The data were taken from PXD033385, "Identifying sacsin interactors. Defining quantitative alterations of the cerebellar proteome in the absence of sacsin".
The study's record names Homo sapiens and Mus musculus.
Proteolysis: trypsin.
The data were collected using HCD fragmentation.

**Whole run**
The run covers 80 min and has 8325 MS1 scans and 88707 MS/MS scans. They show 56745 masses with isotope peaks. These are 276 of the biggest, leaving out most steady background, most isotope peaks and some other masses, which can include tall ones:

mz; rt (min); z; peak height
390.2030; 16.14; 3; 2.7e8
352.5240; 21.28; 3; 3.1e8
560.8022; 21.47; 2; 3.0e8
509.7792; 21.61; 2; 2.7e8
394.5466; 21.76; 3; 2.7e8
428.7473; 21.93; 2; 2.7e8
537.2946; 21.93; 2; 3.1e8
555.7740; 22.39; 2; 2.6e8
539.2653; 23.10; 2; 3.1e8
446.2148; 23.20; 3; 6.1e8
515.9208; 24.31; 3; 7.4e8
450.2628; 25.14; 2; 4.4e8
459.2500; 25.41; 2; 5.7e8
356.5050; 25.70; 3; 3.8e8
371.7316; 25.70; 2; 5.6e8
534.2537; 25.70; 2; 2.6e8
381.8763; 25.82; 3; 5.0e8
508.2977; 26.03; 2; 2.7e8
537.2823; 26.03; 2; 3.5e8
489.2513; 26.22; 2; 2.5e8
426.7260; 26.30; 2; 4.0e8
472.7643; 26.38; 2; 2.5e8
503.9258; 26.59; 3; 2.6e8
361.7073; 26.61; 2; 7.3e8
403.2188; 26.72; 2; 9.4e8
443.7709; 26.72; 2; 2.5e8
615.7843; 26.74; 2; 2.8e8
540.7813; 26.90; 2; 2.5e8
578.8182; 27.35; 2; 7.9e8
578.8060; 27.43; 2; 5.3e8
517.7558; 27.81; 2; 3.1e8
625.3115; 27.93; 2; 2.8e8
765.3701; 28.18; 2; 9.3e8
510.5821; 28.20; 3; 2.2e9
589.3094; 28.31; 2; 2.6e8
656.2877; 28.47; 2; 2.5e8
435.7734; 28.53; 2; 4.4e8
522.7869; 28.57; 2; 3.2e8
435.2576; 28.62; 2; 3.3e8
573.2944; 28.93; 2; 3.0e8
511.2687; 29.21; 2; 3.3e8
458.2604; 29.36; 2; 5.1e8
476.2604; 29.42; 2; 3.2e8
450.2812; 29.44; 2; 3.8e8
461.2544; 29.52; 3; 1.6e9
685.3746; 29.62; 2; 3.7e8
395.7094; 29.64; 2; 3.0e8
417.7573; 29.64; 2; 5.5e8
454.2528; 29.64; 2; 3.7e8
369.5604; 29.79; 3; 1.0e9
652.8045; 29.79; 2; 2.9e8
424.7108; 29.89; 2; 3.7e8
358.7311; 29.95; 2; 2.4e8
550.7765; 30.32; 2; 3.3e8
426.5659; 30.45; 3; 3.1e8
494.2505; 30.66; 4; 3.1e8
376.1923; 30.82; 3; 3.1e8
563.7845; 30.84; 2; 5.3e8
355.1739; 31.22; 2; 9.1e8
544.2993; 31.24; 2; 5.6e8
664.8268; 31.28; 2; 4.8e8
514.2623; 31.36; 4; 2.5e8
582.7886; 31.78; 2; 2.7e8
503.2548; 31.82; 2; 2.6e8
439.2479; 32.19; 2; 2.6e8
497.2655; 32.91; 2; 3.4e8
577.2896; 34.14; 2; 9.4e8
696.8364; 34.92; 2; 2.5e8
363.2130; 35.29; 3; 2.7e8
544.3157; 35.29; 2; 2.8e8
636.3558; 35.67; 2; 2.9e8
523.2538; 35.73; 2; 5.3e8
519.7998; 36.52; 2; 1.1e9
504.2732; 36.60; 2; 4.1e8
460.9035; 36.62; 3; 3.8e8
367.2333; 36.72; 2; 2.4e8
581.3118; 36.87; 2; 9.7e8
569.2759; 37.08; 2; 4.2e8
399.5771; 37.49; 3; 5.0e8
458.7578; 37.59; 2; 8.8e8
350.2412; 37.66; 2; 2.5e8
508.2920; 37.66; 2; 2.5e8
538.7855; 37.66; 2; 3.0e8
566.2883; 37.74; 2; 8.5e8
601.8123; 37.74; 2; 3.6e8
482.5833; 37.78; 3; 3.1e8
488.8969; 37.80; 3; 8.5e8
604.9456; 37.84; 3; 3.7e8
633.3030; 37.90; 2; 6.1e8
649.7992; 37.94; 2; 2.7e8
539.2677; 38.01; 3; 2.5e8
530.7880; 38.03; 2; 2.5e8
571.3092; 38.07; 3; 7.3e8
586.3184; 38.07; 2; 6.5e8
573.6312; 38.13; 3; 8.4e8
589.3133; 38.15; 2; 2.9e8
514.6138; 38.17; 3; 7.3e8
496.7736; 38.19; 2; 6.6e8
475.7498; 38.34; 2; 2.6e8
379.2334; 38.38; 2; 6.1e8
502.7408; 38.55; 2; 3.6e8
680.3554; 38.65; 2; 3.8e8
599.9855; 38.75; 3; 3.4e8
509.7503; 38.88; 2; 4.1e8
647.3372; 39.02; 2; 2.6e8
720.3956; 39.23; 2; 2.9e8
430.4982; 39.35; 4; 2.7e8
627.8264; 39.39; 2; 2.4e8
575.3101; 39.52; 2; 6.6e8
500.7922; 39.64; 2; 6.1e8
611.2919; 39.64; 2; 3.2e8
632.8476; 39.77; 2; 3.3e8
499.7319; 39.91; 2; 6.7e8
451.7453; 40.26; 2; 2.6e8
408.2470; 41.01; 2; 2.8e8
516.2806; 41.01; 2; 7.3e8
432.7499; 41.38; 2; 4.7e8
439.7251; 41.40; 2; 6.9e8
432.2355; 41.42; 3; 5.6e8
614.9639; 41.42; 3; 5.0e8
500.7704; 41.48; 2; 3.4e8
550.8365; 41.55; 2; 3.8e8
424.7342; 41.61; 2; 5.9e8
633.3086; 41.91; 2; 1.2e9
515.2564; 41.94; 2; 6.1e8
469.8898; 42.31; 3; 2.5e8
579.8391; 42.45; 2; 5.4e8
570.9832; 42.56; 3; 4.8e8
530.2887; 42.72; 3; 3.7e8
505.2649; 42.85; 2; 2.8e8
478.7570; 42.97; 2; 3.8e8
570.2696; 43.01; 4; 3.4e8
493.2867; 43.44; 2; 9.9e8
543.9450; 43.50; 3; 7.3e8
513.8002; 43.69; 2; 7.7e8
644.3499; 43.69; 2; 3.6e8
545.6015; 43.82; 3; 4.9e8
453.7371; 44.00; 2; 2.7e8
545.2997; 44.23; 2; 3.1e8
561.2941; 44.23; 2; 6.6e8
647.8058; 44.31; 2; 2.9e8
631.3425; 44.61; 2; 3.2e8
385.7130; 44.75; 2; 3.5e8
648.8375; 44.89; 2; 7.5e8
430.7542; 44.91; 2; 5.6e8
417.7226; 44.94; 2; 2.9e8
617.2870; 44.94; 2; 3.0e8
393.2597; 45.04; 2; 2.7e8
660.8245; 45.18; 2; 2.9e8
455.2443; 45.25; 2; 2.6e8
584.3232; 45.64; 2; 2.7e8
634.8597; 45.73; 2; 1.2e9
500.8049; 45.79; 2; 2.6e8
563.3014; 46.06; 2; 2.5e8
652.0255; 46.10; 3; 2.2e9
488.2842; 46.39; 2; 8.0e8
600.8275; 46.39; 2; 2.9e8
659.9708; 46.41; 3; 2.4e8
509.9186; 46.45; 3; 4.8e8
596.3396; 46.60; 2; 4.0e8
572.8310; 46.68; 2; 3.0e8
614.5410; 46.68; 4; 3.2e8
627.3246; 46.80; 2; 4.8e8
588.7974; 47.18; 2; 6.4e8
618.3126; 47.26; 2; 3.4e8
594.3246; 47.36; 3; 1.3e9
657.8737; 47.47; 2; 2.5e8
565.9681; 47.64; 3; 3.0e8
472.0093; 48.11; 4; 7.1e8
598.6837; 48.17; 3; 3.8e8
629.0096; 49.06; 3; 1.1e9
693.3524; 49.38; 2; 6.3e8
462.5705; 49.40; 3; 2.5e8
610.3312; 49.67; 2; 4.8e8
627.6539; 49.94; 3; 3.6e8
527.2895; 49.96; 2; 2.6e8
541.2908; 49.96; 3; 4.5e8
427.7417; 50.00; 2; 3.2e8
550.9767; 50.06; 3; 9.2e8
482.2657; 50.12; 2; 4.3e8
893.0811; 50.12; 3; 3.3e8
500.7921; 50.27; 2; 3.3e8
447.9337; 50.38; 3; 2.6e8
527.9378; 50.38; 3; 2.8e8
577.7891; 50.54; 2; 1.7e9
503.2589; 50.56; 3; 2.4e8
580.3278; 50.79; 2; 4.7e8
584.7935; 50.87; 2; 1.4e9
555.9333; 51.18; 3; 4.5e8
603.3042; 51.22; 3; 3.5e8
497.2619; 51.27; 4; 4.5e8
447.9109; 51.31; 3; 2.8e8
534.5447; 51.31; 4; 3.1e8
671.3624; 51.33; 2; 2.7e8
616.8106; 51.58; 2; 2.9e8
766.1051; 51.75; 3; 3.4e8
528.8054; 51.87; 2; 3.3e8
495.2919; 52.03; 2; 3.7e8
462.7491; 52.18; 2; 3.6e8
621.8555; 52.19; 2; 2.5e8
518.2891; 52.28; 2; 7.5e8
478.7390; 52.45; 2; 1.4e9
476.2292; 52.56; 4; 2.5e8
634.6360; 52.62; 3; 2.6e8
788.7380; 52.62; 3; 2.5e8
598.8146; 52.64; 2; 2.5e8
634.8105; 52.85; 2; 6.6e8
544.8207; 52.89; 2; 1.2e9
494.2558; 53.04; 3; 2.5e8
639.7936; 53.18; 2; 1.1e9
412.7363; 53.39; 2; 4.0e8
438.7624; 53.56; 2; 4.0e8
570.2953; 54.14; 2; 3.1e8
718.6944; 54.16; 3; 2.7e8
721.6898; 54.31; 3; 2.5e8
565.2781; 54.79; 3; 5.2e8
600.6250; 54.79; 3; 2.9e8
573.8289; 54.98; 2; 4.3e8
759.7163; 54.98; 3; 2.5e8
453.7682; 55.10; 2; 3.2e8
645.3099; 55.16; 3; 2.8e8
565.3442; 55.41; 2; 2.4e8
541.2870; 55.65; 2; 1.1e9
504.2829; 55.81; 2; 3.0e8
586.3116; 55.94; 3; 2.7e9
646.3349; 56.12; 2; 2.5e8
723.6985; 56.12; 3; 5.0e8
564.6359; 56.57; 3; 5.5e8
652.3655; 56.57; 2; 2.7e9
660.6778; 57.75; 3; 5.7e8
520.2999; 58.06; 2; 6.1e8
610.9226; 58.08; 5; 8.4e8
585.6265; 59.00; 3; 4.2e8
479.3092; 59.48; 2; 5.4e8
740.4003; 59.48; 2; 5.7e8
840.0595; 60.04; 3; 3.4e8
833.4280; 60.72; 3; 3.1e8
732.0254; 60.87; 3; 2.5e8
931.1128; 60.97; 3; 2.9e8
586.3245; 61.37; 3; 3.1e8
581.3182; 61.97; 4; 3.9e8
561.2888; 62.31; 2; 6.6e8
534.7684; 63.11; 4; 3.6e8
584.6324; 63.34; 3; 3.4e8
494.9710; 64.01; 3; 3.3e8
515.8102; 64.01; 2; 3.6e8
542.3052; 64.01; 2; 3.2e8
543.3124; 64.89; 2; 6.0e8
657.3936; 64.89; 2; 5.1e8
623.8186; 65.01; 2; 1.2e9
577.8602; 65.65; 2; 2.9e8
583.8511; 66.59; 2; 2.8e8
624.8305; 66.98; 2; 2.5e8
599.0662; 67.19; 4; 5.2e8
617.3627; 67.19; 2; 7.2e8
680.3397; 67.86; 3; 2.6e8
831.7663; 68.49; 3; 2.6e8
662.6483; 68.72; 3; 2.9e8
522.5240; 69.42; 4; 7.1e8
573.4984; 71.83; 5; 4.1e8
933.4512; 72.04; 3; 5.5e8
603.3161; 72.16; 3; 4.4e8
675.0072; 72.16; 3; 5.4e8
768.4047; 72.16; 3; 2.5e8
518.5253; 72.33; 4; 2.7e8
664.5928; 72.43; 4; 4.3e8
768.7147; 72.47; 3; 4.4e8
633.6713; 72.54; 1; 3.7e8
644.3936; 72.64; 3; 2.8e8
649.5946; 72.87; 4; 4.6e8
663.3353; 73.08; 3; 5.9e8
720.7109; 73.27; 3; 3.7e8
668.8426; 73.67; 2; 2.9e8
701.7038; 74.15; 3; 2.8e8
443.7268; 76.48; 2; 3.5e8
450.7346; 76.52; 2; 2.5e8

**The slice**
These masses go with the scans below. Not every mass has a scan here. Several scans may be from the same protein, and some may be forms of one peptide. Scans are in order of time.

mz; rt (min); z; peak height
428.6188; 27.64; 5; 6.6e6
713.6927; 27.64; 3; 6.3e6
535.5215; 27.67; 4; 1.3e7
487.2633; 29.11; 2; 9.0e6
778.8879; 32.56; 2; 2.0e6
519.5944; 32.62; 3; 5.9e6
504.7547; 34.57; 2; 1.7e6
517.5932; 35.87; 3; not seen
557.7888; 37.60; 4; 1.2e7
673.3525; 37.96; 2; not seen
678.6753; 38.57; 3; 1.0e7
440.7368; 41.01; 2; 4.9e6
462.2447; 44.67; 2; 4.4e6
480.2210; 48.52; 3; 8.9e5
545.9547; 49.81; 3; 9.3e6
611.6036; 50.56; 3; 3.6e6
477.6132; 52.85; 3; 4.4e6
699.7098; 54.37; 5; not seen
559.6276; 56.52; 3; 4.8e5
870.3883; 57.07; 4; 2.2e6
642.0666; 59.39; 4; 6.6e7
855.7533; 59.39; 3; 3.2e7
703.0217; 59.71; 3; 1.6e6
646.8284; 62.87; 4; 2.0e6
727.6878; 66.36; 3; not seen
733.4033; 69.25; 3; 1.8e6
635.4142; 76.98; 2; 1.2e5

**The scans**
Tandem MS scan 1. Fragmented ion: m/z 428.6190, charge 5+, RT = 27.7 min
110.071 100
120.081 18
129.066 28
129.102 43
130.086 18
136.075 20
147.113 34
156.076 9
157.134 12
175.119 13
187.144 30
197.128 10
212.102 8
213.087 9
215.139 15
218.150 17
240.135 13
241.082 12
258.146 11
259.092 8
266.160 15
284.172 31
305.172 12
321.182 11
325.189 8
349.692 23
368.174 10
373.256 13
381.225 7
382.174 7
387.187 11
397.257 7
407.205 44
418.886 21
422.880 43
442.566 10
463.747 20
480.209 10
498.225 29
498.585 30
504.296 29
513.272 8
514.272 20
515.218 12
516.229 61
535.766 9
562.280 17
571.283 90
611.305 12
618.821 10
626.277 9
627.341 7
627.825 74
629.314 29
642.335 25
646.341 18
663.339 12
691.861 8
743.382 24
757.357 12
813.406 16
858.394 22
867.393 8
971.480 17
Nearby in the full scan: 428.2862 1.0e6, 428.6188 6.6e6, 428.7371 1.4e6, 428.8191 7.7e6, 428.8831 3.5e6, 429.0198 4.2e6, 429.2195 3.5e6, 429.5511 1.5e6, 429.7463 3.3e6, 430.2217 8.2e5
Peptide: KEEELQGALARGDDETLHK
Confidence: 0.99
Protein: Myosin-10 (Myh10, Q61879)
Peak assignments: {"y1": 147.113, "y2": 284.172, "y3": 397.257, "y5": 627.341, "y9(2+)": 535.766, "y10(2+)": 571.283, "y11(2+)": 627.825, "y11(3+)": 418.886, "y12(2+)": 663.339, "y12(3+)": 442.566, "y13(2+)": 691.861, "b2": 258.146, "b3": 387.187, "b4": 516.229, "b5": 629.314, "y1-H2O": 129.102, "y1-NH3": 130.086, "y2-H2O": 266.160, "y5-H2O(2+)": 305.172, "y10-H2O(2+)": 562.280, "y11-H2O(2+)": 618.821, "b2-H2O": 240.135, "b5-H2O": 611.305, "int(GA)": 129.066, "int(TL-CO)": 187.144, "int(TL-H2O)": 197.128, "int(TL)": 215.139, "int(EE-H2O)": 241.082, "int(EE)": 259.092, "H immonium": 110.071}

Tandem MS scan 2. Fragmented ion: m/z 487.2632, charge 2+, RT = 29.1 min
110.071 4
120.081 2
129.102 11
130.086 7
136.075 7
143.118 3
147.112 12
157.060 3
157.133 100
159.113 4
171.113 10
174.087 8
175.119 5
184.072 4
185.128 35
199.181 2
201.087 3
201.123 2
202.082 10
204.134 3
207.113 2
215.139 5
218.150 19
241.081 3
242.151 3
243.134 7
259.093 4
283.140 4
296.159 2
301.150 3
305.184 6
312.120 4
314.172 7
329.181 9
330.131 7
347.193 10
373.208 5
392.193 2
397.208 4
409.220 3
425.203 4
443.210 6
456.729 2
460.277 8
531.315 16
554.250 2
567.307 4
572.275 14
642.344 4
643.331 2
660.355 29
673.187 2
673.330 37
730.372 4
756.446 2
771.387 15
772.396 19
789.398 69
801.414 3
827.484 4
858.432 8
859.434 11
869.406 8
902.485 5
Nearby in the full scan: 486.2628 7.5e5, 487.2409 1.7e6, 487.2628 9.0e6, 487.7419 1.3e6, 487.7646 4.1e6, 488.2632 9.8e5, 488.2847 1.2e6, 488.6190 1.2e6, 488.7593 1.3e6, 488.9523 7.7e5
Peptide: ALEEALEAK
Confidence: 0.99
Protein: Myosin-10 (Myh10, Q61879) (or a close relative)
Peak assignments: {"y1": 147.112, "y2": 218.150, "y3": 347.193, "y4": 460.277, "y5": 531.315, "y6": 660.355, "y7": 789.398, "y8": 902.485, "b2": 185.128, "b3": 314.172, "b4": 443.210, "y1-H2O": 129.102, "y1-NH3": 130.086, "y2-NH3": 201.123, "y3-H2O": 329.181, "y6-H2O": 642.344, "y6-NH3": 643.331, "y7-H2O": 771.387, "b3-H2O": 296.159, "b4-H2O": 425.203, "a2": 157.133, "int(EA)": 201.087, "int(LE-CO)": 215.139, "int(EE-H2O)": 241.081, "int(LE)": 243.134, "int(EE)": 259.093, "int(EEA-H2O)": 312.120, "int(EEA)": 330.131}
Probably mixed in: LGAYYVTGK [z=2] - b2 171.113, y2 204.134, b3 242.151, y3 305.184, y6 730.372, y7 801.414, y8 858.432

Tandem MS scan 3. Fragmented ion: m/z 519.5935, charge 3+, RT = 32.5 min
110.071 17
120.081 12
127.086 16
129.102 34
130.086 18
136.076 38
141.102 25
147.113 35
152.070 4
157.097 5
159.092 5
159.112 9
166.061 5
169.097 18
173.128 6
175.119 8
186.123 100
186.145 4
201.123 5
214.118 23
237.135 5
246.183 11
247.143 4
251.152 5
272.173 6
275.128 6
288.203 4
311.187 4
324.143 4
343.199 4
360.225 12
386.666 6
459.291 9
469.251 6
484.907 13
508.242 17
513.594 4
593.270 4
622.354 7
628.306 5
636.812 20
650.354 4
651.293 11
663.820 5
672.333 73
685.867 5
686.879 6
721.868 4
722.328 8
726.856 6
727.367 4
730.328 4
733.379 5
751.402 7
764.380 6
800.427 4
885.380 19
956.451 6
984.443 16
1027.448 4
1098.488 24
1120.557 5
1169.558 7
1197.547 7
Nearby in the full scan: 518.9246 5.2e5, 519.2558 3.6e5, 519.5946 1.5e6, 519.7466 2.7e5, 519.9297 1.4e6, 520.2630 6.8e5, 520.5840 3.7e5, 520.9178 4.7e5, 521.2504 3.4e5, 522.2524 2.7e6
Peptide: NVASRYDEYVNVK
Confidence: 0.99
Protein: Programmed cell death 6-interacting protein (Pdcd6ip, Q9WU78)
Peak assignments: {"y1": 147.113, "y2": 246.183, "y3": 360.225, "y4": 459.291, "y5": 622.354, "y6": 751.402, "y10(2+)": 636.812, "y11(2+)": 672.333, "y12(2+)": 721.868, "b2": 214.118, "b9": 1098.488, "b10": 1197.547, "y1-H2O": 129.102, "y1-NH3": 130.086, "y3-NH3": 343.199, "y6-H2O": 733.379, "y10-NH3(2+)": 628.306, "y11-NH3(2+)": 663.820, "a2": 186.123, "a10": 1169.558, "precursor-H2O(3+)": 513.594, "Y immonium": 136.076}

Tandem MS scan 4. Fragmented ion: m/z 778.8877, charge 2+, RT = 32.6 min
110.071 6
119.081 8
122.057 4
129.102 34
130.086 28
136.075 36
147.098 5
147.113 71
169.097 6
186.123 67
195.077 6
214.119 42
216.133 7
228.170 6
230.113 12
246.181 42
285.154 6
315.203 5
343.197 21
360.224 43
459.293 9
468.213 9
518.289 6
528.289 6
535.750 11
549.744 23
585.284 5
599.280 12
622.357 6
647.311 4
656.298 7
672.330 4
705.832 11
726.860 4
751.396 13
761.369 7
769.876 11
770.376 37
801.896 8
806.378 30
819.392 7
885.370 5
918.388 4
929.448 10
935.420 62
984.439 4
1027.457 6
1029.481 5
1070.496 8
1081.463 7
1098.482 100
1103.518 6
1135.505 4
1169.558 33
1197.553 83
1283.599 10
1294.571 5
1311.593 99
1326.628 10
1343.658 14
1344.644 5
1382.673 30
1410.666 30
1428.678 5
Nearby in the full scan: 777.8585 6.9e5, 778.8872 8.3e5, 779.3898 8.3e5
Same neutral mass as scan 3, at another charge and at about the same time. Recurring here: that scan's b10, y1, y2, y3, y4, y5, y6 and y11(2+).
Peptide: NVASRYDEYVNVK
Confidence: 0.99
Protein: Programmed cell death 6-interacting protein (Pdcd6ip, Q9WU78)
Peak assignments: {"y1": 147.113, "y2": 246.181, "y3": 360.224, "y4": 459.293, "y5": 622.357, "y6": 751.396, "y8": 1029.481, "y11": 1343.658, "y11(2+)": 672.330, "b2": 214.119, "b3": 285.154, "b5": 528.289, "b7": 806.378, "b8": 935.420, "b8(2+)": 468.213, "b9": 1098.482, "b9(2+)": 549.744, "b10": 1197.553, "b10(2+)": 599.280, "b11": 1311.593, "b11(2+)": 656.298, "b12": 1410.666, "b12(2+)": 705.832, "y1-H2O": 129.102, "y1-NH3": 130.086, "y2-H2O": 228.170, "y3-NH3": 343.197, "y11-NH3": 1326.628, "b8-NH3": 918.388, "b9-NH3": 1081.463, "b11-NH3": 1294.571, "a2": 186.123, "a9": 1070.496, "a10": 1169.558, "a11": 1283.599, "a12": 1382.673, "precursor-H2O(2+)": 769.876, "precursor-NH3(2+)": 770.376, "Y immonium": 136.075}

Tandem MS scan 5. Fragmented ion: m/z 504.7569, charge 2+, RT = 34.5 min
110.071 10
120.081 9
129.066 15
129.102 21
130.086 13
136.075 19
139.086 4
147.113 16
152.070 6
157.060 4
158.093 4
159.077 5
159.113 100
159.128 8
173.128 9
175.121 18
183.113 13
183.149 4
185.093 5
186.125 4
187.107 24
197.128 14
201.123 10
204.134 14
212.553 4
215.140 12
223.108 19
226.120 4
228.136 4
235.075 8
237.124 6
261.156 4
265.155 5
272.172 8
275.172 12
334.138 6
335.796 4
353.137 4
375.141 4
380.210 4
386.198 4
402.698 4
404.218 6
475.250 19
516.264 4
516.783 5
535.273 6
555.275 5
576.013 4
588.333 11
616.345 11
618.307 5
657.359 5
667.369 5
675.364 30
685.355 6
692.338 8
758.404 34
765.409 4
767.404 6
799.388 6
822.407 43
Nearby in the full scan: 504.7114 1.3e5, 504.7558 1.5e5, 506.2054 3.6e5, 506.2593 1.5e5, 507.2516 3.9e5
Peptide: SVM(+15.99)SLAEAGK
Confidence: 0.99
Protein: Calretinin (Calb2, Q08331)
Peak assignments: {"y1": 147.113, "y2": 204.134, "y3": 275.172, "y4": 404.218, "y5": 475.250, "y6": 588.333, "y7": 675.364, "y8": 822.407, "b2": 187.107, "b3": 334.138, "y1-H2O": 129.102, "y1-NH3": 130.086, "y2-H2O": 186.125, "y4-H2O": 386.198, "y7-H2O": 657.359, "y8-CH4SO": 758.404, "y8-H2O(2+)": 402.698, "a2": 159.113, "int(AG)": 129.066, "int(SL-CO)": 173.128, "int(SL-H2O)": 183.113, "int(SL)": 201.123, "int(M(+15.99)S)": 235.075}

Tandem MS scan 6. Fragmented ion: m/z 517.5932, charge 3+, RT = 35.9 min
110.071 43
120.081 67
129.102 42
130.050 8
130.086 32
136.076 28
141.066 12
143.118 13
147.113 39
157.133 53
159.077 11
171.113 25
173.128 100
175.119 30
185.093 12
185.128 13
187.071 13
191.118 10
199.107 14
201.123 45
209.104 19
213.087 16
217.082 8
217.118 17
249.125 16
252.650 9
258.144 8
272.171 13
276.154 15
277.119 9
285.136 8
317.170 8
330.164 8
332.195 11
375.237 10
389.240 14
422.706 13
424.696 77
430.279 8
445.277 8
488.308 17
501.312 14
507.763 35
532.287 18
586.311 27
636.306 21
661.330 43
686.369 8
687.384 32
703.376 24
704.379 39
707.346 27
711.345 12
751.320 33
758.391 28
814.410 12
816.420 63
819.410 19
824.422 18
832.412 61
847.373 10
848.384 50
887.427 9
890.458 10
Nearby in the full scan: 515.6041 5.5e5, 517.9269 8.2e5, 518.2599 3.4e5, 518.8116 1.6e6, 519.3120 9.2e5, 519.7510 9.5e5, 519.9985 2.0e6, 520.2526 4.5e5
Peptide: LRDFEADSEVIEK
Confidence: 0.99
Protein: Utrophin (Utrn, E9Q6R7)
Peak assignments: {"y1": 147.113, "y2": 276.154, "y3": 389.240, "y4": 488.308, "y6": 704.379, "y7": 819.410, "b4": 532.287, "b5": 661.330, "y1-H2O": 129.102, "y1-NH3": 130.086, "y2-H2O": 258.144, "y6-H2O": 686.369, "F immonium": 120.081}

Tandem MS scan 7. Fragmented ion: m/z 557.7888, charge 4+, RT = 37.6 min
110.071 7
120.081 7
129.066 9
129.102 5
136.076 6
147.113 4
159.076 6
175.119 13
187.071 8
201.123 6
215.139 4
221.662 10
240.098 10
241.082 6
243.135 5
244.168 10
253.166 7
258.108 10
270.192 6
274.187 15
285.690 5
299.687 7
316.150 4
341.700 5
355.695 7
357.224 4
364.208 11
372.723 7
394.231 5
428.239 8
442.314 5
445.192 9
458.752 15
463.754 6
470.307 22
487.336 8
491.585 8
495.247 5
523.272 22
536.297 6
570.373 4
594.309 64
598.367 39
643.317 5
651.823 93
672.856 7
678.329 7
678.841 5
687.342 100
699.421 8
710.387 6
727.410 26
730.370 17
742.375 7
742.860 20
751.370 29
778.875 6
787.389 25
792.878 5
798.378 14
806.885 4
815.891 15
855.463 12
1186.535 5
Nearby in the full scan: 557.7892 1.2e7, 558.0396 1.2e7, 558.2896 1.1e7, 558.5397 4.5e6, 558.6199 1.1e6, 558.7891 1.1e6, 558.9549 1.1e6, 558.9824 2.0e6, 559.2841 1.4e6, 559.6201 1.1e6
Peptide: IRSLQEQADAAEERAGSLQR
Confidence: 0.99
Protein: Tropomyosin 1, alpha (Tpm1, E9Q455)
Peak assignments: {"y1": 175.119, "y7(2+)": 394.231, "y8(2+)": 458.752, "y9(2+)": 523.272, "y11(2+)": 594.309, "y12(2+)": 651.823, "y13(2+)": 687.342, "y14(2+)": 751.370, "y15(2+)": 815.891, "b2": 270.192, "b3": 357.224, "b4": 470.307, "b5": 598.367, "b5(2+)": 299.687, "b6": 727.410, "b6(2+)": 364.208, "b7": 855.463, "b7(2+)": 428.239, "b8(2+)": 463.754, "y13-H2O(2+)": 678.329, "y14-NH3(2+)": 742.860, "y15-H2O(2+)": 806.885, "b2-NH3": 253.166, "b6-NH3": 710.387, "b6-NH3(2+)": 355.695, "a4": 442.314, "a5": 570.373, "int(AG)": 129.066, "int(AD-CO)": 159.076, "int(AD)": 187.071, "int(SL)": 201.123, "int(QE-H2O)": 240.098, "int(QE)": 258.108}

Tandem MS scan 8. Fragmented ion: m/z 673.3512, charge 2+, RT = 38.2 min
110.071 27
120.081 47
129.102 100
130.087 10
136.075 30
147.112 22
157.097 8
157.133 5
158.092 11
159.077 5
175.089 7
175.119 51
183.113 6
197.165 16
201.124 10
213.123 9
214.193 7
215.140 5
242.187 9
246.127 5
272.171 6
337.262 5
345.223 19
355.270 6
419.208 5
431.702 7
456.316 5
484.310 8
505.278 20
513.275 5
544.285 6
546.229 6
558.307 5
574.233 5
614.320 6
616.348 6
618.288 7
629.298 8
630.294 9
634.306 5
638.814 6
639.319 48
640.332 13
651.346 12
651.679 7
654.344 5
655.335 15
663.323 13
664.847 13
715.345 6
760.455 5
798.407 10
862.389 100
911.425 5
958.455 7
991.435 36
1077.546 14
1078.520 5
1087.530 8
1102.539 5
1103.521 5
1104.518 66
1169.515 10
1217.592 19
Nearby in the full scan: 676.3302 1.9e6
Peptide: KIIEPMACDGLR
Confidence: 0.99
Protein: Calcium-transporting ATPase (Atp2b3, Q0VF55)
Peak assignments: {"y1": 175.119, "y3": 345.223, "y6": 634.306, "y8": 862.389, "y8(2+)": 431.702, "y9": 991.435, "y10": 1104.518, "y11": 1217.592, "b2": 242.187, "b3": 355.270, "b4": 484.310, "y1-NH3": 158.092, "y5-NH3": 546.229, "b3-H2O": 337.262, "a2": 214.193, "a4": 456.316, "precursor-NH3(2+)": 664.847}

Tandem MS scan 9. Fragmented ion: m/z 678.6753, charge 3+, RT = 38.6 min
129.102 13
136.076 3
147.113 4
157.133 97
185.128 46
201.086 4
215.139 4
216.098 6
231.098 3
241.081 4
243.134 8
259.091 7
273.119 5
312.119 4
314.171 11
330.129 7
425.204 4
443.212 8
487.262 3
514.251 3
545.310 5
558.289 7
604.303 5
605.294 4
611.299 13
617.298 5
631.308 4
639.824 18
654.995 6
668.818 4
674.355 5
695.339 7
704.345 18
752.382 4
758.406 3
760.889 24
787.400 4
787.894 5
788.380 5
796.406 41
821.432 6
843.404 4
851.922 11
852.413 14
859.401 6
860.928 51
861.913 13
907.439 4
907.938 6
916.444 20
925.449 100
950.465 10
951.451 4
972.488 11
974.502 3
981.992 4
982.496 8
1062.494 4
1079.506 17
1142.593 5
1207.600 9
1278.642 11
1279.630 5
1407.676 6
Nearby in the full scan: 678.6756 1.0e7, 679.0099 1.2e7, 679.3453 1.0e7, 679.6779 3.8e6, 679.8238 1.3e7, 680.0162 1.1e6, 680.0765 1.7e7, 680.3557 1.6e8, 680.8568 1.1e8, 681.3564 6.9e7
Relative to scan 2, this peptide measures about 1060.49 Da heavier. Shared peaks include that scan's b2, b3, b4 and y1. Shifted by that mass: scan 2's y2 to 1278.642 (y10 here), y3 to 1407.676 (y11 here).
Peptide: ALEEALEAKEEFERQNK
Confidence: 0.99
Protein: Myosin-10 (Myh10, Q61879)
Peak assignments: {"y1": 147.113, "y4": 545.310, "y5": 674.355, "y6": 821.432, "y7": 950.465, "y8": 1079.506, "y9": 1207.600, "y9(2+)": 604.303, "y10": 1278.642, "y10(2+)": 639.824, "y11": 1407.676, "y11(2+)": 704.345, "y12(2+)": 760.889, "y13(2+)": 796.406, "y14(2+)": 860.928, "y15(2+)": 925.449, "y15(3+)": 617.298, "y16(2+)": 981.992, "y16(3+)": 654.995, "b2": 185.128, "b3": 314.171, "b4": 443.212, "b5": 514.251, "y1-H2O": 129.102, "y8-NH3": 1062.494, "y10-NH3(2+)": 631.308, "y11-H2O(2+)": 695.339, "y12-NH3(2+)": 752.382, "y13-H2O(2+)": 787.400, "y13-NH3(2+)": 787.894, "y14-H2O(2+)": 851.922, "y14-NH3(2+)": 852.413, "y15-H2O(2+)": 916.444, "b4-H2O": 425.204, "a2": 157.133, "int(EA)": 201.086, "int(LE-CO)": 215.139, "int(EE-CO)": 231.098, "int(EE-H2O)": 241.081, "int(LE)": 243.134, "int(EE)": 259.091, "int(EEA-H2O)": 312.119, "int(EEA)": 330.129, "y16(2+) iso1": 982.496}

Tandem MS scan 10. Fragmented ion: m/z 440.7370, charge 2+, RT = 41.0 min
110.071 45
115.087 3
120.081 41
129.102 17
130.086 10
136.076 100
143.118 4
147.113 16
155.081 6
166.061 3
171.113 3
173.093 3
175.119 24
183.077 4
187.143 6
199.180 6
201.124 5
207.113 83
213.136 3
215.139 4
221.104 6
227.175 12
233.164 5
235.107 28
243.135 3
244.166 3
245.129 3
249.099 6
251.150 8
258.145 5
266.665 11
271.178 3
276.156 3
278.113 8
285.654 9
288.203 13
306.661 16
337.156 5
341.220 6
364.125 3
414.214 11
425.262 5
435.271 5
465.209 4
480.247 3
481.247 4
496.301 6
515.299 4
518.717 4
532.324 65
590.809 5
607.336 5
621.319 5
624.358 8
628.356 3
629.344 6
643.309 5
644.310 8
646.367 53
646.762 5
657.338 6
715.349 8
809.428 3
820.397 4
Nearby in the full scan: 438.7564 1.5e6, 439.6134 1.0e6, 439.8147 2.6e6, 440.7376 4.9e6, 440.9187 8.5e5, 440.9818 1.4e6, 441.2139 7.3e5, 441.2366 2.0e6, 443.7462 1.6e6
Peptide: AYNPFLR
Confidence: 0.99
Protein: Probable thioesterase PNKD (Pnkd, Q69ZP3)
Peak assignments: {"y1": 175.119, "y2": 288.203, "y3": 435.271, "y4": 532.324, "y4(2+)": 266.665, "y5": 646.367, "y6": 809.428, "b2": 235.107, "y2-NH3": 271.178, "y4-NH3": 515.299, "y5-NH3": 629.344, "a2": 207.113, "int(PF)": 245.129, "int(YN)": 278.113, "F immonium": 120.081, "Y immonium": 136.076}

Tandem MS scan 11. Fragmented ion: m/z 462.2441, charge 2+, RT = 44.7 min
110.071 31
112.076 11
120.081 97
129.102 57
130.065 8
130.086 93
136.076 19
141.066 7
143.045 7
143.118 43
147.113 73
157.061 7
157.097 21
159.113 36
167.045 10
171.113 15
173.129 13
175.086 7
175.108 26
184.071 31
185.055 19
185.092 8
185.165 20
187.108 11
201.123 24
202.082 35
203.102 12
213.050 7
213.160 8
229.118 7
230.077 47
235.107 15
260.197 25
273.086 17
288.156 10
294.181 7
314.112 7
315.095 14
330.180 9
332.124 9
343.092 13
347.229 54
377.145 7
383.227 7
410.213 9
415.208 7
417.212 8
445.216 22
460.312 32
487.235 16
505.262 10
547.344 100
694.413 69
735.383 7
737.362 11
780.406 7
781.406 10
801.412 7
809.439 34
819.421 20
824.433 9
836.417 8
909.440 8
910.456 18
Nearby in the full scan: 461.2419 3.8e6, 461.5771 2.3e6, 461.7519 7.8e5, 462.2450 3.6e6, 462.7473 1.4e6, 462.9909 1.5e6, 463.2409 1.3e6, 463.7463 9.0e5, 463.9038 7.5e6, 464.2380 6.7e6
Peptide: NDFSLSLK
Confidence: 0.99
Protein: SH2 domain-containing adapter protein F (Shf, Q8CG80)
Peak assignments: {"y1": 147.113, "y2": 260.197, "y3": 347.229, "y4": 460.312, "y5": 547.344, "y6": 694.413, "y7": 809.439, "b2": 230.077, "b3": 377.145, "y1-H2O": 129.102, "y1-NH3": 130.086, "b2-NH3": 213.050, "a2": 202.082, "int(SL-CO)": 173.129, "int(SL)": 201.123, "int(FS)": 235.107, "int(SLS)": 288.156, "F immonium": 120.081}

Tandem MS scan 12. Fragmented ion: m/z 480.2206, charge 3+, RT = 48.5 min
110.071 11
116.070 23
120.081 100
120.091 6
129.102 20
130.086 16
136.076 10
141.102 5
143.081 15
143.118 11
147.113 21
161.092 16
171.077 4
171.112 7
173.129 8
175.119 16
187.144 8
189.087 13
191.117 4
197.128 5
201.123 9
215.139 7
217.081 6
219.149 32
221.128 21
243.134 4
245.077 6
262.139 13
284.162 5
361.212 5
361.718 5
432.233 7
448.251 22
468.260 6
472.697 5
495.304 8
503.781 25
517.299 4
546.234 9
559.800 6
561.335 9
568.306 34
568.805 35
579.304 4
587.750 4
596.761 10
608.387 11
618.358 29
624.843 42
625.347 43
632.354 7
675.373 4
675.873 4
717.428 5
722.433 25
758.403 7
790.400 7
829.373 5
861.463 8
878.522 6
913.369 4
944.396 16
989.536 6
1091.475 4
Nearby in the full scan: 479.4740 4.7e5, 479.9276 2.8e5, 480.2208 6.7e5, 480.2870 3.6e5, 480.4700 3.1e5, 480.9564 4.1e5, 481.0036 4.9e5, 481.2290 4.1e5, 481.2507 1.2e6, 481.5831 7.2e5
Peptide: FVTFDDHDTVDK
Confidence: 0.99
Protein: Heterogeneous nuclear ribonucleoprotein A3 (Hnrnpa3, Q8BG05)
Peak assignments: {"y1": 147.113, "y2": 262.139, "y3": 361.212, "y7": 829.373, "y8": 944.396, "y8(2+)": 472.697, "y9": 1091.475, "y9(2+)": 546.234, "y10(2+)": 596.761, "y1-H2O": 129.102, "y1-NH3": 130.086, "y10-H2O(2+)": 587.750, "a2": 219.149, "H immonium": 110.071, "F immonium": 120.081}

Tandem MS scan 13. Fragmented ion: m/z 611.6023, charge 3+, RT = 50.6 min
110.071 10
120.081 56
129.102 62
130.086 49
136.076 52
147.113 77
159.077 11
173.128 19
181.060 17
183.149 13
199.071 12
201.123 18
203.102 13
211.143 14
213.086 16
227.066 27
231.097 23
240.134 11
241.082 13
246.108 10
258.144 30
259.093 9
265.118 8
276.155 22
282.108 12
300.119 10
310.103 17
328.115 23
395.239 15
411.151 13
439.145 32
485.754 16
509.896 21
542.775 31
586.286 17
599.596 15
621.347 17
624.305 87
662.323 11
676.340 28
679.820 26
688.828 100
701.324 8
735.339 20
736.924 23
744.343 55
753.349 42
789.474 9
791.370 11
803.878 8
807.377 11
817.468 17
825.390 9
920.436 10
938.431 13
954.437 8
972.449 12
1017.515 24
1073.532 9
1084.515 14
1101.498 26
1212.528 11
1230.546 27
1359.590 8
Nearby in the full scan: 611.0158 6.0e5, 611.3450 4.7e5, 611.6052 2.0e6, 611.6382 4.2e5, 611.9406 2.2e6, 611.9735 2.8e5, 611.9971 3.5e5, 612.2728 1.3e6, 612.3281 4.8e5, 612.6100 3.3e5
Peptide: (-18.01)-EDTEEYNLRDYFEK
Confidence: 0.75
Protein: Heterogeneous nuclear ribonucleoprotein A3 (Hnrnpa3, Q8BG05), if the peptide is right
Peak assignments: {"y1": 147.113, "y2": 276.155, "y4": 586.286, "y7(2+)": 485.754, "y8(2+)": 542.775, "y9(2+)": 624.305, "y10(2+)": 688.828, "y11(2+)": 753.349, "y12(2+)": 803.878, "b2": 227.066, "b3": 328.115, "y1-H2O": 129.102, "y1-NH3": 130.086, "y2-H2O": 258.144, "y10-H2O(2+)": 679.820, "y11-H2O(2+)": 744.343, "b3-H2O": 310.103, "b4-H2O": 439.145, "a2": 199.071, "a3": 300.119, "int(TE-CO)": 203.102, "int(TE-H2O)": 213.086, "int(TE)": 231.097, "int(EE-H2O)": 241.082, "int(EE)": 259.093, "F immonium": 120.081, "Y immonium": 136.076}

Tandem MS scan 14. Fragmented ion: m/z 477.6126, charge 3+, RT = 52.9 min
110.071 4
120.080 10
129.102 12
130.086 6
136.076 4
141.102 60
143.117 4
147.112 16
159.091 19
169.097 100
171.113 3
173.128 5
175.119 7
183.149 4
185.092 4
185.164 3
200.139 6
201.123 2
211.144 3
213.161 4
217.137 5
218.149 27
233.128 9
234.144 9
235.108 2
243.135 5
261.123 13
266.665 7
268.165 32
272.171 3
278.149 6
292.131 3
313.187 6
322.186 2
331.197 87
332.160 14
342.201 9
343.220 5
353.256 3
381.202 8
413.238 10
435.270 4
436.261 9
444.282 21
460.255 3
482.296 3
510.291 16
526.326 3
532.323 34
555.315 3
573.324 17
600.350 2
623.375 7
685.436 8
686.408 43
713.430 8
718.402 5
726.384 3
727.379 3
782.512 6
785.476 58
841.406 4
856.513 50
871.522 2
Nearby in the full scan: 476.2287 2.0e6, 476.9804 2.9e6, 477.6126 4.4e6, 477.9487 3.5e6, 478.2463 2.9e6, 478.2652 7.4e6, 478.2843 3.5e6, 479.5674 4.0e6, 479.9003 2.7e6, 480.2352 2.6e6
Peptide: RKVESLWPIFR
Confidence: 0.90
Protein: Protein BUD31 homolog (Bud31, Q6PGH1)
Peak assignments: {"y1": 175.119, "y2": 322.186, "y3": 435.270, "y4": 532.323, "y4(2+)": 266.665, "y5": 718.402, "b5": 600.350, "b6": 713.430, "a6": 685.436, "F immonium": 120.080, "W immonium": 159.091}

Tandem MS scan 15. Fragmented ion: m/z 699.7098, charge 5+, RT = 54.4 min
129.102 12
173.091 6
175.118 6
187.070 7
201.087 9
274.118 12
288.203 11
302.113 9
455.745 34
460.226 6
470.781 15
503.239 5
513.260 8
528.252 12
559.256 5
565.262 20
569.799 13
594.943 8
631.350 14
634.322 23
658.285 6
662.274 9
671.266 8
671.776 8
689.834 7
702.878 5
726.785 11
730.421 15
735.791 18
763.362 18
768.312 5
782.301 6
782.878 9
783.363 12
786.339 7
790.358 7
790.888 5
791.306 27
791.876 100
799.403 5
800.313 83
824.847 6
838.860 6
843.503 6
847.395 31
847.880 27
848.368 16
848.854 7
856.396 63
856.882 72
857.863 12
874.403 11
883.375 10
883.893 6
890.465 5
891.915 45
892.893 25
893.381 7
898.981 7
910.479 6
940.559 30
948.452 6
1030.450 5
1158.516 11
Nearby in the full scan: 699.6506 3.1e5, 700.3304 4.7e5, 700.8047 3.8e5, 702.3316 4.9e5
Peptide: EAGHGPGKDEM(+15.99)TDEELAEGEEEIDHAERELR
Confidence: 0.90
Protein: Calcium-transporting ATPase (Atp2b3, Q0VF55)
Peak assignments: {"y1": 175.118, "y2": 288.203, "y7": 910.479, "y7(2+)": 455.745, "y8(2+)": 513.260, "y9(2+)": 569.799, "y10(2+)": 634.322, "y12(2+)": 763.362, "y13(2+)": 791.876, "y13(3+)": 528.252, "y14(2+)": 856.396, "y15(2+)": 891.915, "y15(3+)": 594.943, "y16(2+)": 948.452, "b2": 201.087, "b13(2+)": 671.266, "b14(2+)": 735.791, "b15(2+)": 800.313, "y11-H2O(2+)": 689.834, "y13-H2O(2+)": 782.878, "y13-NH3(2+)": 783.363, "y14-H2O(2+)": 847.395, "y14-NH3(2+)": 847.880, "b13-H2O(2+)": 662.274, "b14-H2O(2+)": 726.785, "b15-H2O(2+)": 791.306, "b17-H2O(2+)": 883.375, "a2": 173.091, "int(EG)": 187.070}

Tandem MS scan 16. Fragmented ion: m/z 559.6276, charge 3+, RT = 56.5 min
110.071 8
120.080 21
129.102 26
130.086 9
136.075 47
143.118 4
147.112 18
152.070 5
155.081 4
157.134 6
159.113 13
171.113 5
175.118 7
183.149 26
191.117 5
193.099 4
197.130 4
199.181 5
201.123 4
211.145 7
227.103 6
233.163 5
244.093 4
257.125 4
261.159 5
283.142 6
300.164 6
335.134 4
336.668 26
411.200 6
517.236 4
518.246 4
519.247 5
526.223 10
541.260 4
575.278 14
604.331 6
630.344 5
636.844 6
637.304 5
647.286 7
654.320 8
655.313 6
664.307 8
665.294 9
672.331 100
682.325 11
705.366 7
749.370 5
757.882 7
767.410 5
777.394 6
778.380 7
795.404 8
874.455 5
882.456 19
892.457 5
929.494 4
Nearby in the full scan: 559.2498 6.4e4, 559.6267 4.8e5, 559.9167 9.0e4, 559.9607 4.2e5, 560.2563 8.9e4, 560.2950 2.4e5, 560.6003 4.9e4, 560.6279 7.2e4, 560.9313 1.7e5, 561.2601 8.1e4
Peptide: FLSNGYIPIPGQQDK
Confidence: 0.99
Protein: Myosin-10 (Myh10, Q61879)
Peak assignments: {"y1": 147.112, "y5": 575.278, "y6": 672.331, "y6(2+)": 336.668, "y8": 882.456, "b2": 261.159, "b5": 519.247, "b6": 682.325, "b7": 795.404, "b8": 892.457, "y1-H2O": 129.102, "y1-NH3": 130.086, "y6-H2O": 654.320, "y6-NH3": 655.313, "y7-H2O": 767.410, "b6-H2O": 664.307, "b6-NH3": 665.294, "b7-H2O": 777.394, "b7-NH3": 778.380, "b8-H2O": 874.455, "a2": 233.163, "int(PG)": 155.081, "int(IP-CO)": 183.149, "int(LS)": 201.123, "int(IP)": 211.145, "int(QD)": 244.093, "int(QQ)": 257.125, "int(PGQ)": 283.142, "int(NGY)": 335.134, "int(PGQQ)": 411.200, "int(PGQQD)": 526.223, "F immonium": 120.080, "Y immonium": 136.075}

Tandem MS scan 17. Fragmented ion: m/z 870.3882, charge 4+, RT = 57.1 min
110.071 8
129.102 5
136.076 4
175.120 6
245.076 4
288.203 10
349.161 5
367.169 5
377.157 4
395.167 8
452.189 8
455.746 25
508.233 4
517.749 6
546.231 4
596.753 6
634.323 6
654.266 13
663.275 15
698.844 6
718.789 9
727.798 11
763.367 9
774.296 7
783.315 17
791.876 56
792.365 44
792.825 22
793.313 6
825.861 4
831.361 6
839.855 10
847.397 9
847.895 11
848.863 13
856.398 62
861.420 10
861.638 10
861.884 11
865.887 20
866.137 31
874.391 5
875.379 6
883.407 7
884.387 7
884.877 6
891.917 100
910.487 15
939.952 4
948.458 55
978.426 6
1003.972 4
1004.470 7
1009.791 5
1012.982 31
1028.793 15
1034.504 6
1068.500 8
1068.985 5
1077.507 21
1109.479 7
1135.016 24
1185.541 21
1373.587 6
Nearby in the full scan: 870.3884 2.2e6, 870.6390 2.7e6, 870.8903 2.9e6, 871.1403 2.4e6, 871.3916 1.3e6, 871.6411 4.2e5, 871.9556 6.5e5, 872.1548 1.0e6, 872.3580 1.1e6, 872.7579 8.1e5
Compared with scan 15, this peptide measures about 15.99 Da lighter. Shared peaks include scan 15's y7, y7(2+), y10(2+), y12(2+), y13(2+), y14(2+), y15(2+) and y16(2+). Shifted by that mass, divided by the ion's charge: scan 15's b13(2+) to 663.275, b14(2+) to 727.798.
Peptide: EAGHGPGKDEMTDEELAEGEEEIDHAERELR
Confidence: 0.99
Protein: Calcium-transporting ATPase (Atp2b3, Q0VF55)
Peak assignments: {"y1": 175.120, "y2": 288.203, "y7": 910.487, "y7(2+)": 455.746, "y10(2+)": 634.323, "y11(2+)": 698.844, "y12(2+)": 763.367, "y13(2+)": 791.876, "y14(2+)": 856.398, "y15(2+)": 891.917, "y16(2+)": 948.458, "y17(2+)": 1012.982, "y18(2+)": 1077.507, "y19(2+)": 1135.016, "y20(2+)": 1185.541, "y26(3+)": 1009.791, "y27(3+)": 1028.793, "b4": 395.167, "b5": 452.189, "b10": 978.426, "b11": 1109.479, "b13(2+)": 663.275, "b14(2+)": 727.798, "b16(2+)": 848.863, "b17(2+)": 884.387, "y14-H2O(2+)": 847.397, "y15-NH3(2+)": 883.407, "y16-NH3(2+)": 939.952, "y17-H2O(2+)": 1003.972, "y17-NH3(2+)": 1004.470, "y18-H2O(2+)": 1068.500, "y18-NH3(2+)": 1068.985, "b4-H2O": 377.157, "b11-H2O(2+)": 546.231, "b12-H2O(2+)": 596.753, "b13-H2O(2+)": 654.266, "b14-H2O(2+)": 718.789, "b15-H2O(2+)": 783.315, "b16-H2O(2+)": 839.855, "b17-H2O(2+)": 875.379, "precursor-H2O(4+)": 865.887, "precursor-NH3(4+)": 866.137, "int(DE)": 245.076, "int(GHGP)": 349.161, "H immonium": 110.071, "y14-H2O(2+) iso1": 847.895}

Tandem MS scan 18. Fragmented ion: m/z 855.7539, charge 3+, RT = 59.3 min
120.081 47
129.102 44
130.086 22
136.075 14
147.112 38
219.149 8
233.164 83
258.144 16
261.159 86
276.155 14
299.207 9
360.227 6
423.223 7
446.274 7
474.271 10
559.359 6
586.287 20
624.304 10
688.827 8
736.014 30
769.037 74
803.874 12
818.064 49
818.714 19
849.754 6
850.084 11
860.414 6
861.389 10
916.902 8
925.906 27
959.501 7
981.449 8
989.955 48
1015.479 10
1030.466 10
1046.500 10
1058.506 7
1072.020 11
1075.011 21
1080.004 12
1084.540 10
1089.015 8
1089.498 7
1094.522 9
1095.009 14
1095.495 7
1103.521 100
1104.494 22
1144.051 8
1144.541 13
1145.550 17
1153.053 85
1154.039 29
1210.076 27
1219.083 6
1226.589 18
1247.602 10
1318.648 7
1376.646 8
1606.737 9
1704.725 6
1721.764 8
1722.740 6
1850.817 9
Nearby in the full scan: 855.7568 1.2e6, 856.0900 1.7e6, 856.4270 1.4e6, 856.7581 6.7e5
Peptide: IFVGGIKEDTEEYNLRDYFEK
Confidence: 0.99
Protein: Heterogeneous nuclear ribonucleoprotein A3 (Hnrnpa3, Q8BG05)
Peak assignments: {"y1": 147.112, "y2": 276.155, "y3": 423.223, "y4": 586.287, "y8": 1084.540, "y9": 1247.602, "y9(2+)": 624.304, "y10": 1376.646, "y10(2+)": 688.827, "y12": 1606.737, "y12(2+)": 803.874, "y13": 1721.764, "y13(2+)": 861.389, "y14": 1850.817, "y14(2+)": 925.906, "y15(2+)": 989.955, "y16(2+)": 1046.500, "y17(2+)": 1075.011, "y18(2+)": 1103.521, "y18(3+)": 736.014, "y19(2+)": 1153.053, "y19(3+)": 769.037, "y20(2+)": 1226.589, "y20(3+)": 818.064, "b2": 261.159, "b3": 360.227, "b5": 474.271, "b12": 1318.648, "b18(2+)": 1072.020, "b19(2+)": 1145.550, "b20(2+)": 1210.076, "y1-H2O": 129.102, "y1-NH3": 130.086, "y2-H2O": 258.144, "y13-NH3": 1704.725, "y14-H2O(2+)": 916.902, "y15-NH3(2+)": 981.449, "y18-H2O(2+)": 1094.522, "y18-NH3(2+)": 1095.009, "y19-H2O(2+)": 1144.051, "y19-NH3(2+)": 1144.541, "a2": 233.164, "a5": 446.274, "precursor-H2O(3+)": 849.754, "precursor-NH3(3+)": 850.084, "int(GIK)": 299.207, "F immonium": 120.081, "Y immonium": 136.075}

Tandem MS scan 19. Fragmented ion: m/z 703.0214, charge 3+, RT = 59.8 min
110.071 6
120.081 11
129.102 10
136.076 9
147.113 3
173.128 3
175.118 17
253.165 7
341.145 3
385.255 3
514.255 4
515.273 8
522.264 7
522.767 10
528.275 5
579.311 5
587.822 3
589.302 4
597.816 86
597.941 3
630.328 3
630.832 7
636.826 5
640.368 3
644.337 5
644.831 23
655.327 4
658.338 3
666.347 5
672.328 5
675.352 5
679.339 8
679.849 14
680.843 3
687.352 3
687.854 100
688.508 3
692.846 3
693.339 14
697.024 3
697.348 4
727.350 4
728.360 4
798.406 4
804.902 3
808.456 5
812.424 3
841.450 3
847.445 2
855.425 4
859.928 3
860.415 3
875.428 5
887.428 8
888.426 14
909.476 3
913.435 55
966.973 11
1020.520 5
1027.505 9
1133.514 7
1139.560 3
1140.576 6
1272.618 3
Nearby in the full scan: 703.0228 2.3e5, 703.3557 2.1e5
Peptide: (+42.01)-AQRTGLEDPERYLFVDR
Confidence: 0.99
Protein: Myosin-10 (Myh10, Q61879)
Peak assignments: {"y1": 175.118, "y6": 812.424, "y9(2+)": 597.816, "y10(2+)": 655.327, "y13(2+)": 804.902, "y14(2+)": 855.425, "b7": 798.406, "b8": 913.435, "b14(2+)": 859.928, "b16(2+)": 966.973, "y9-NH3(2+)": 589.302, "precursor-H2O(3+)": 697.024, "precursor-NH3(3+)": 697.348, "F immonium": 120.081, "Y immonium": 136.076}

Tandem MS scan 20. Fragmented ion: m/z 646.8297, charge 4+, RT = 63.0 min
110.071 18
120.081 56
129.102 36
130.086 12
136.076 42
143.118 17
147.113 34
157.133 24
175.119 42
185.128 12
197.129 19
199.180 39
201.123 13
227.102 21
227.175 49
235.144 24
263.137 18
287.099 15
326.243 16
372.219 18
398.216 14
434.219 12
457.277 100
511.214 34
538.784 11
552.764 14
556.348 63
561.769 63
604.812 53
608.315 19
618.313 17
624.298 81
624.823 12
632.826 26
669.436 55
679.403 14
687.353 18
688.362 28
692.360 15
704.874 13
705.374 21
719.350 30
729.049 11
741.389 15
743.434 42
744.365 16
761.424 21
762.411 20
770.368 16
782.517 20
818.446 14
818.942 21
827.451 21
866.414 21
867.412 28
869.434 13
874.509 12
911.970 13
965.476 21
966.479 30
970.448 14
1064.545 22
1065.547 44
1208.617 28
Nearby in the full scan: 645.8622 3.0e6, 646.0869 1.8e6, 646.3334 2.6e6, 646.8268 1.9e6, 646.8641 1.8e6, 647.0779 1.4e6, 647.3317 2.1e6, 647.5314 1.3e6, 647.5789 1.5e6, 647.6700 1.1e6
Peptide: YVLGQNSPPFSSVPEIVHHYASR
Confidence: 0.90
Protein: SH2 domain-containing adapter protein F (Shf, Q8CG80)
Peak assignments: {"y1": 175.119, "y6": 770.368, "y7": 869.434, "y10": 1208.617, "y10(2+)": 604.812, "y13(2+)": 741.389, "y16(2+)": 911.970, "y16(3+)": 608.315, "b2": 263.137, "b7-H2O": 744.365, "a2": 235.144, "H immonium": 110.071, "F immonium": 120.081, "Y immonium": 136.076}

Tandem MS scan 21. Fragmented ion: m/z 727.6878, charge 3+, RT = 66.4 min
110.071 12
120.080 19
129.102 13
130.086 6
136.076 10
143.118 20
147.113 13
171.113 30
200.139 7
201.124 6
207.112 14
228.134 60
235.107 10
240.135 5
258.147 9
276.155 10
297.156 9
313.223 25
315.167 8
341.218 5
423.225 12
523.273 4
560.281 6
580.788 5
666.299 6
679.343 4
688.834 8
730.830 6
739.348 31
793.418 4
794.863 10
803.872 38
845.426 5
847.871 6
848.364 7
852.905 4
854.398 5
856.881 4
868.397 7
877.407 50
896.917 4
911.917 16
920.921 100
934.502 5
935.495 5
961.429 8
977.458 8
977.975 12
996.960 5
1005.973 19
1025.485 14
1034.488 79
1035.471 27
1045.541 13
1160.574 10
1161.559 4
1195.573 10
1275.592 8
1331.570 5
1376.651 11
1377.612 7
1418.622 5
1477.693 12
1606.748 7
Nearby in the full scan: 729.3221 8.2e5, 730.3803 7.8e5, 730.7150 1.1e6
Peptide: IGGLSFETTDDSLREHFEK
Confidence: 0.99
Protein: Heterogeneous nuclear ribonucleoprotein A3 (Hnrnpa3, Q8BG05)
Peak assignments: {"y1": 147.113, "y2": 276.155, "y3": 423.225, "y4": 560.281, "y6": 845.426, "y8": 1045.541, "y8(2+)": 523.273, "y9": 1160.574, "y9(2+)": 580.788, "y10": 1275.592, "y11": 1376.651, "y11(2+)": 688.834, "y12": 1477.693, "y12(2+)": 739.348, "y13": 1606.748, "y13(2+)": 803.872, "y14(2+)": 877.407, "y15(2+)": 920.921, "y16(2+)": 977.458, "y17(2+)": 1005.973, "y18(2+)": 1034.488, "b2": 171.113, "b3": 228.134, "b4": 341.218, "y1-H2O": 129.102, "y1-NH3": 130.086, "y2-H2O": 258.147, "y12-NH3(2+)": 730.830, "y13-H2O(2+)": 794.863, "y14-H2O(2+)": 868.397, "y15-H2O(2+)": 911.917, "y17-H2O(2+)": 996.960, "y18-H2O(2+)": 1025.485, "a2": 143.118, "a3": 200.139, "a4": 313.223, "int(LS)": 201.124, "int(SF-CO)": 207.112, "int(SF)": 235.107, "int(GGLS)": 315.167, "H immonium": 110.071, "F immonium": 120.080}

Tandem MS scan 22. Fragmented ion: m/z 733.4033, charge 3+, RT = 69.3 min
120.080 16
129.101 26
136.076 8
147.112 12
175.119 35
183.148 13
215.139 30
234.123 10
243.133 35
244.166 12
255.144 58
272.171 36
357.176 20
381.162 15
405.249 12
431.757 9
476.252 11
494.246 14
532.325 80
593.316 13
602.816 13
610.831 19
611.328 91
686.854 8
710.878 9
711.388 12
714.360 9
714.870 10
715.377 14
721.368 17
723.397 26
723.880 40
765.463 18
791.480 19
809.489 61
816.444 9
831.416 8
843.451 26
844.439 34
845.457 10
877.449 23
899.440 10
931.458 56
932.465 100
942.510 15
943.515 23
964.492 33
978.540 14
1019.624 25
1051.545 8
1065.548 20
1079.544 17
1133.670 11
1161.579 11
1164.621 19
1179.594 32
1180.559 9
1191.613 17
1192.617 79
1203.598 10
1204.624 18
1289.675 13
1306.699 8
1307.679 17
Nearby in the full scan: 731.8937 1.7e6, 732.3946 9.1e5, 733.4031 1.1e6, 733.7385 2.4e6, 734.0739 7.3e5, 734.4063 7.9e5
Peptide: IEVRIPTPLNTSGVQVICMK
Confidence: 0.99
Protein: AP-2 complex subunit mu (Ap2m1, P84091)
Peak assignments: {"y1": 147.112, "y3": 381.162, "y4": 494.246, "y5": 593.316, "y6": 721.368, "y8": 877.449, "y9": 964.492, "y10": 1065.548, "y11": 1179.594, "y18(2+)": 978.540, "b2": 243.133, "b7": 809.489, "b7(2+)": 405.249, "b9": 1019.624, "b10": 1133.670, "y1-H2O": 129.101, "y11-H2O": 1161.579, "y13-NH3(2+)": 686.854, "b7-H2O": 791.480, "a2": 215.139}

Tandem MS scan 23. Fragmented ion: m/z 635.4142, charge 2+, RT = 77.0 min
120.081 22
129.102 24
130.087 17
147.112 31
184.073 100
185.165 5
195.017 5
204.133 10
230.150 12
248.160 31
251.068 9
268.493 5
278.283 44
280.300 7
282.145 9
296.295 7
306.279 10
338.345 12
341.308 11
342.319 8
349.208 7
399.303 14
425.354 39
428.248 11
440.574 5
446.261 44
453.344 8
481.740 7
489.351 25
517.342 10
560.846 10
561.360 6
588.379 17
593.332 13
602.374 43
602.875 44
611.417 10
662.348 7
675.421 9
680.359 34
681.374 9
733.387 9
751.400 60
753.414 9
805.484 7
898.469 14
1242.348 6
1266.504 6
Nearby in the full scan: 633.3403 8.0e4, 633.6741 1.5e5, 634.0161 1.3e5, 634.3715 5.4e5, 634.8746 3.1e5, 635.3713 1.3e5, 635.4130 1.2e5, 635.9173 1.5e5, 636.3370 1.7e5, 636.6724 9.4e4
Peptide: no reliable match

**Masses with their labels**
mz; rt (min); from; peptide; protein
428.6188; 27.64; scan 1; KEEELQGALARGDDETLHK; Myh10
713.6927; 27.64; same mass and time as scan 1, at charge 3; KEEELQGALARGDDETLHK; Myh10
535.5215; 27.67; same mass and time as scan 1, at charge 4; KEEELQGALARGDDETLHK; Myh10
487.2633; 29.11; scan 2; ALEEALEAK; Myh10 (or a close relative)
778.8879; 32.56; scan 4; NVASRYDEYVNVK; Pdcd6ip
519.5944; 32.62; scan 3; NVASRYDEYVNVK; Pdcd6ip
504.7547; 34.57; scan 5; SVM(+15.99)SLAEAGK; Calb2
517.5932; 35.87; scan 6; LRDFEADSEVIEK; Utrn
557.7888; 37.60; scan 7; IRSLQEQADAAEERAGSLQR; Tpm1
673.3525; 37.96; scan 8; KIIEPMACDGLR; Atp2b3
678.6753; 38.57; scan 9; ALEEALEAKEEFERQNK; Myh10
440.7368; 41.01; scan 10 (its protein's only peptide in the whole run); AYNPFLR; Pnkd (rests on one peptide)
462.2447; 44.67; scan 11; NDFSLSLK; Shf
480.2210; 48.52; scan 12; FVTFDDHDTVDK; Hnrnpa3
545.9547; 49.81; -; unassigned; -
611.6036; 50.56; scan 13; (-18.01)-EDTEEYNLRDYFEK (uncertain); Hnrnpa3, if the peptide is right
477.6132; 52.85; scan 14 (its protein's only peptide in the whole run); RKVESLWPIFR; Bud31 (rests on one peptide)
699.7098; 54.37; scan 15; EAGHGPGKDEM(+15.99)TDEELAEGEEEIDHAERELR; Atp2b3
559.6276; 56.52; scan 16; FLSNGYIPIPGQQDK; Myh10
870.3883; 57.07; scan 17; EAGHGPGKDEMTDEELAEGEEEIDHAERELR; Atp2b3
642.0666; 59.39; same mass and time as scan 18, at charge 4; IFVGGIKEDTEEYNLRDYFEK; Hnrnpa3
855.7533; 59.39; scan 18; IFVGGIKEDTEEYNLRDYFEK; Hnrnpa3
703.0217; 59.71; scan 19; (+42.01)-AQRTGLEDPERYLFVDR; Myh10
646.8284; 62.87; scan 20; YVLGQNSPPFSSVPEIVHHYASR; Shf
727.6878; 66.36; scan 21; IGGLSFETTDDSLREHFEK; Hnrnpa3
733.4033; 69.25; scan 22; IEVRIPTPLNTSGVQVICMK; Ap2m1
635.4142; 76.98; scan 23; unassigned; -

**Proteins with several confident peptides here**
- Scans 1, 2, 9, 16 and 19: 5 peptides of Myosin-10 (Myh10, Q61879). These scans cover residues 2-18, 309-323, 1088-1106 and 1491-1507 of its 1976 residues. 1 of the peptides could also come from a close relative.
- Scans 8, 15 and 17: 2 peptides of Calcium-transporting ATPase (Atp2b3, Q0VF55). These scans cover residues 633-644 and 1068-1098 of its 1220 residues.
- Scans 11 and 20: 2 peptides of SH2 domain-containing adapter protein F (Shf, Q8CG80). These scans cover residues 170-177 and 195-217 of its 238 residues.
- Scans 12, 18 and 21: 3 peptides of Heterogeneous nuclear ribonucleoprotein A3 (Hnrnpa3, Q8BG05). These scans cover residues 39-57, 128-148 and 171-182 of its 379 residues. Scan 13 may belong here too.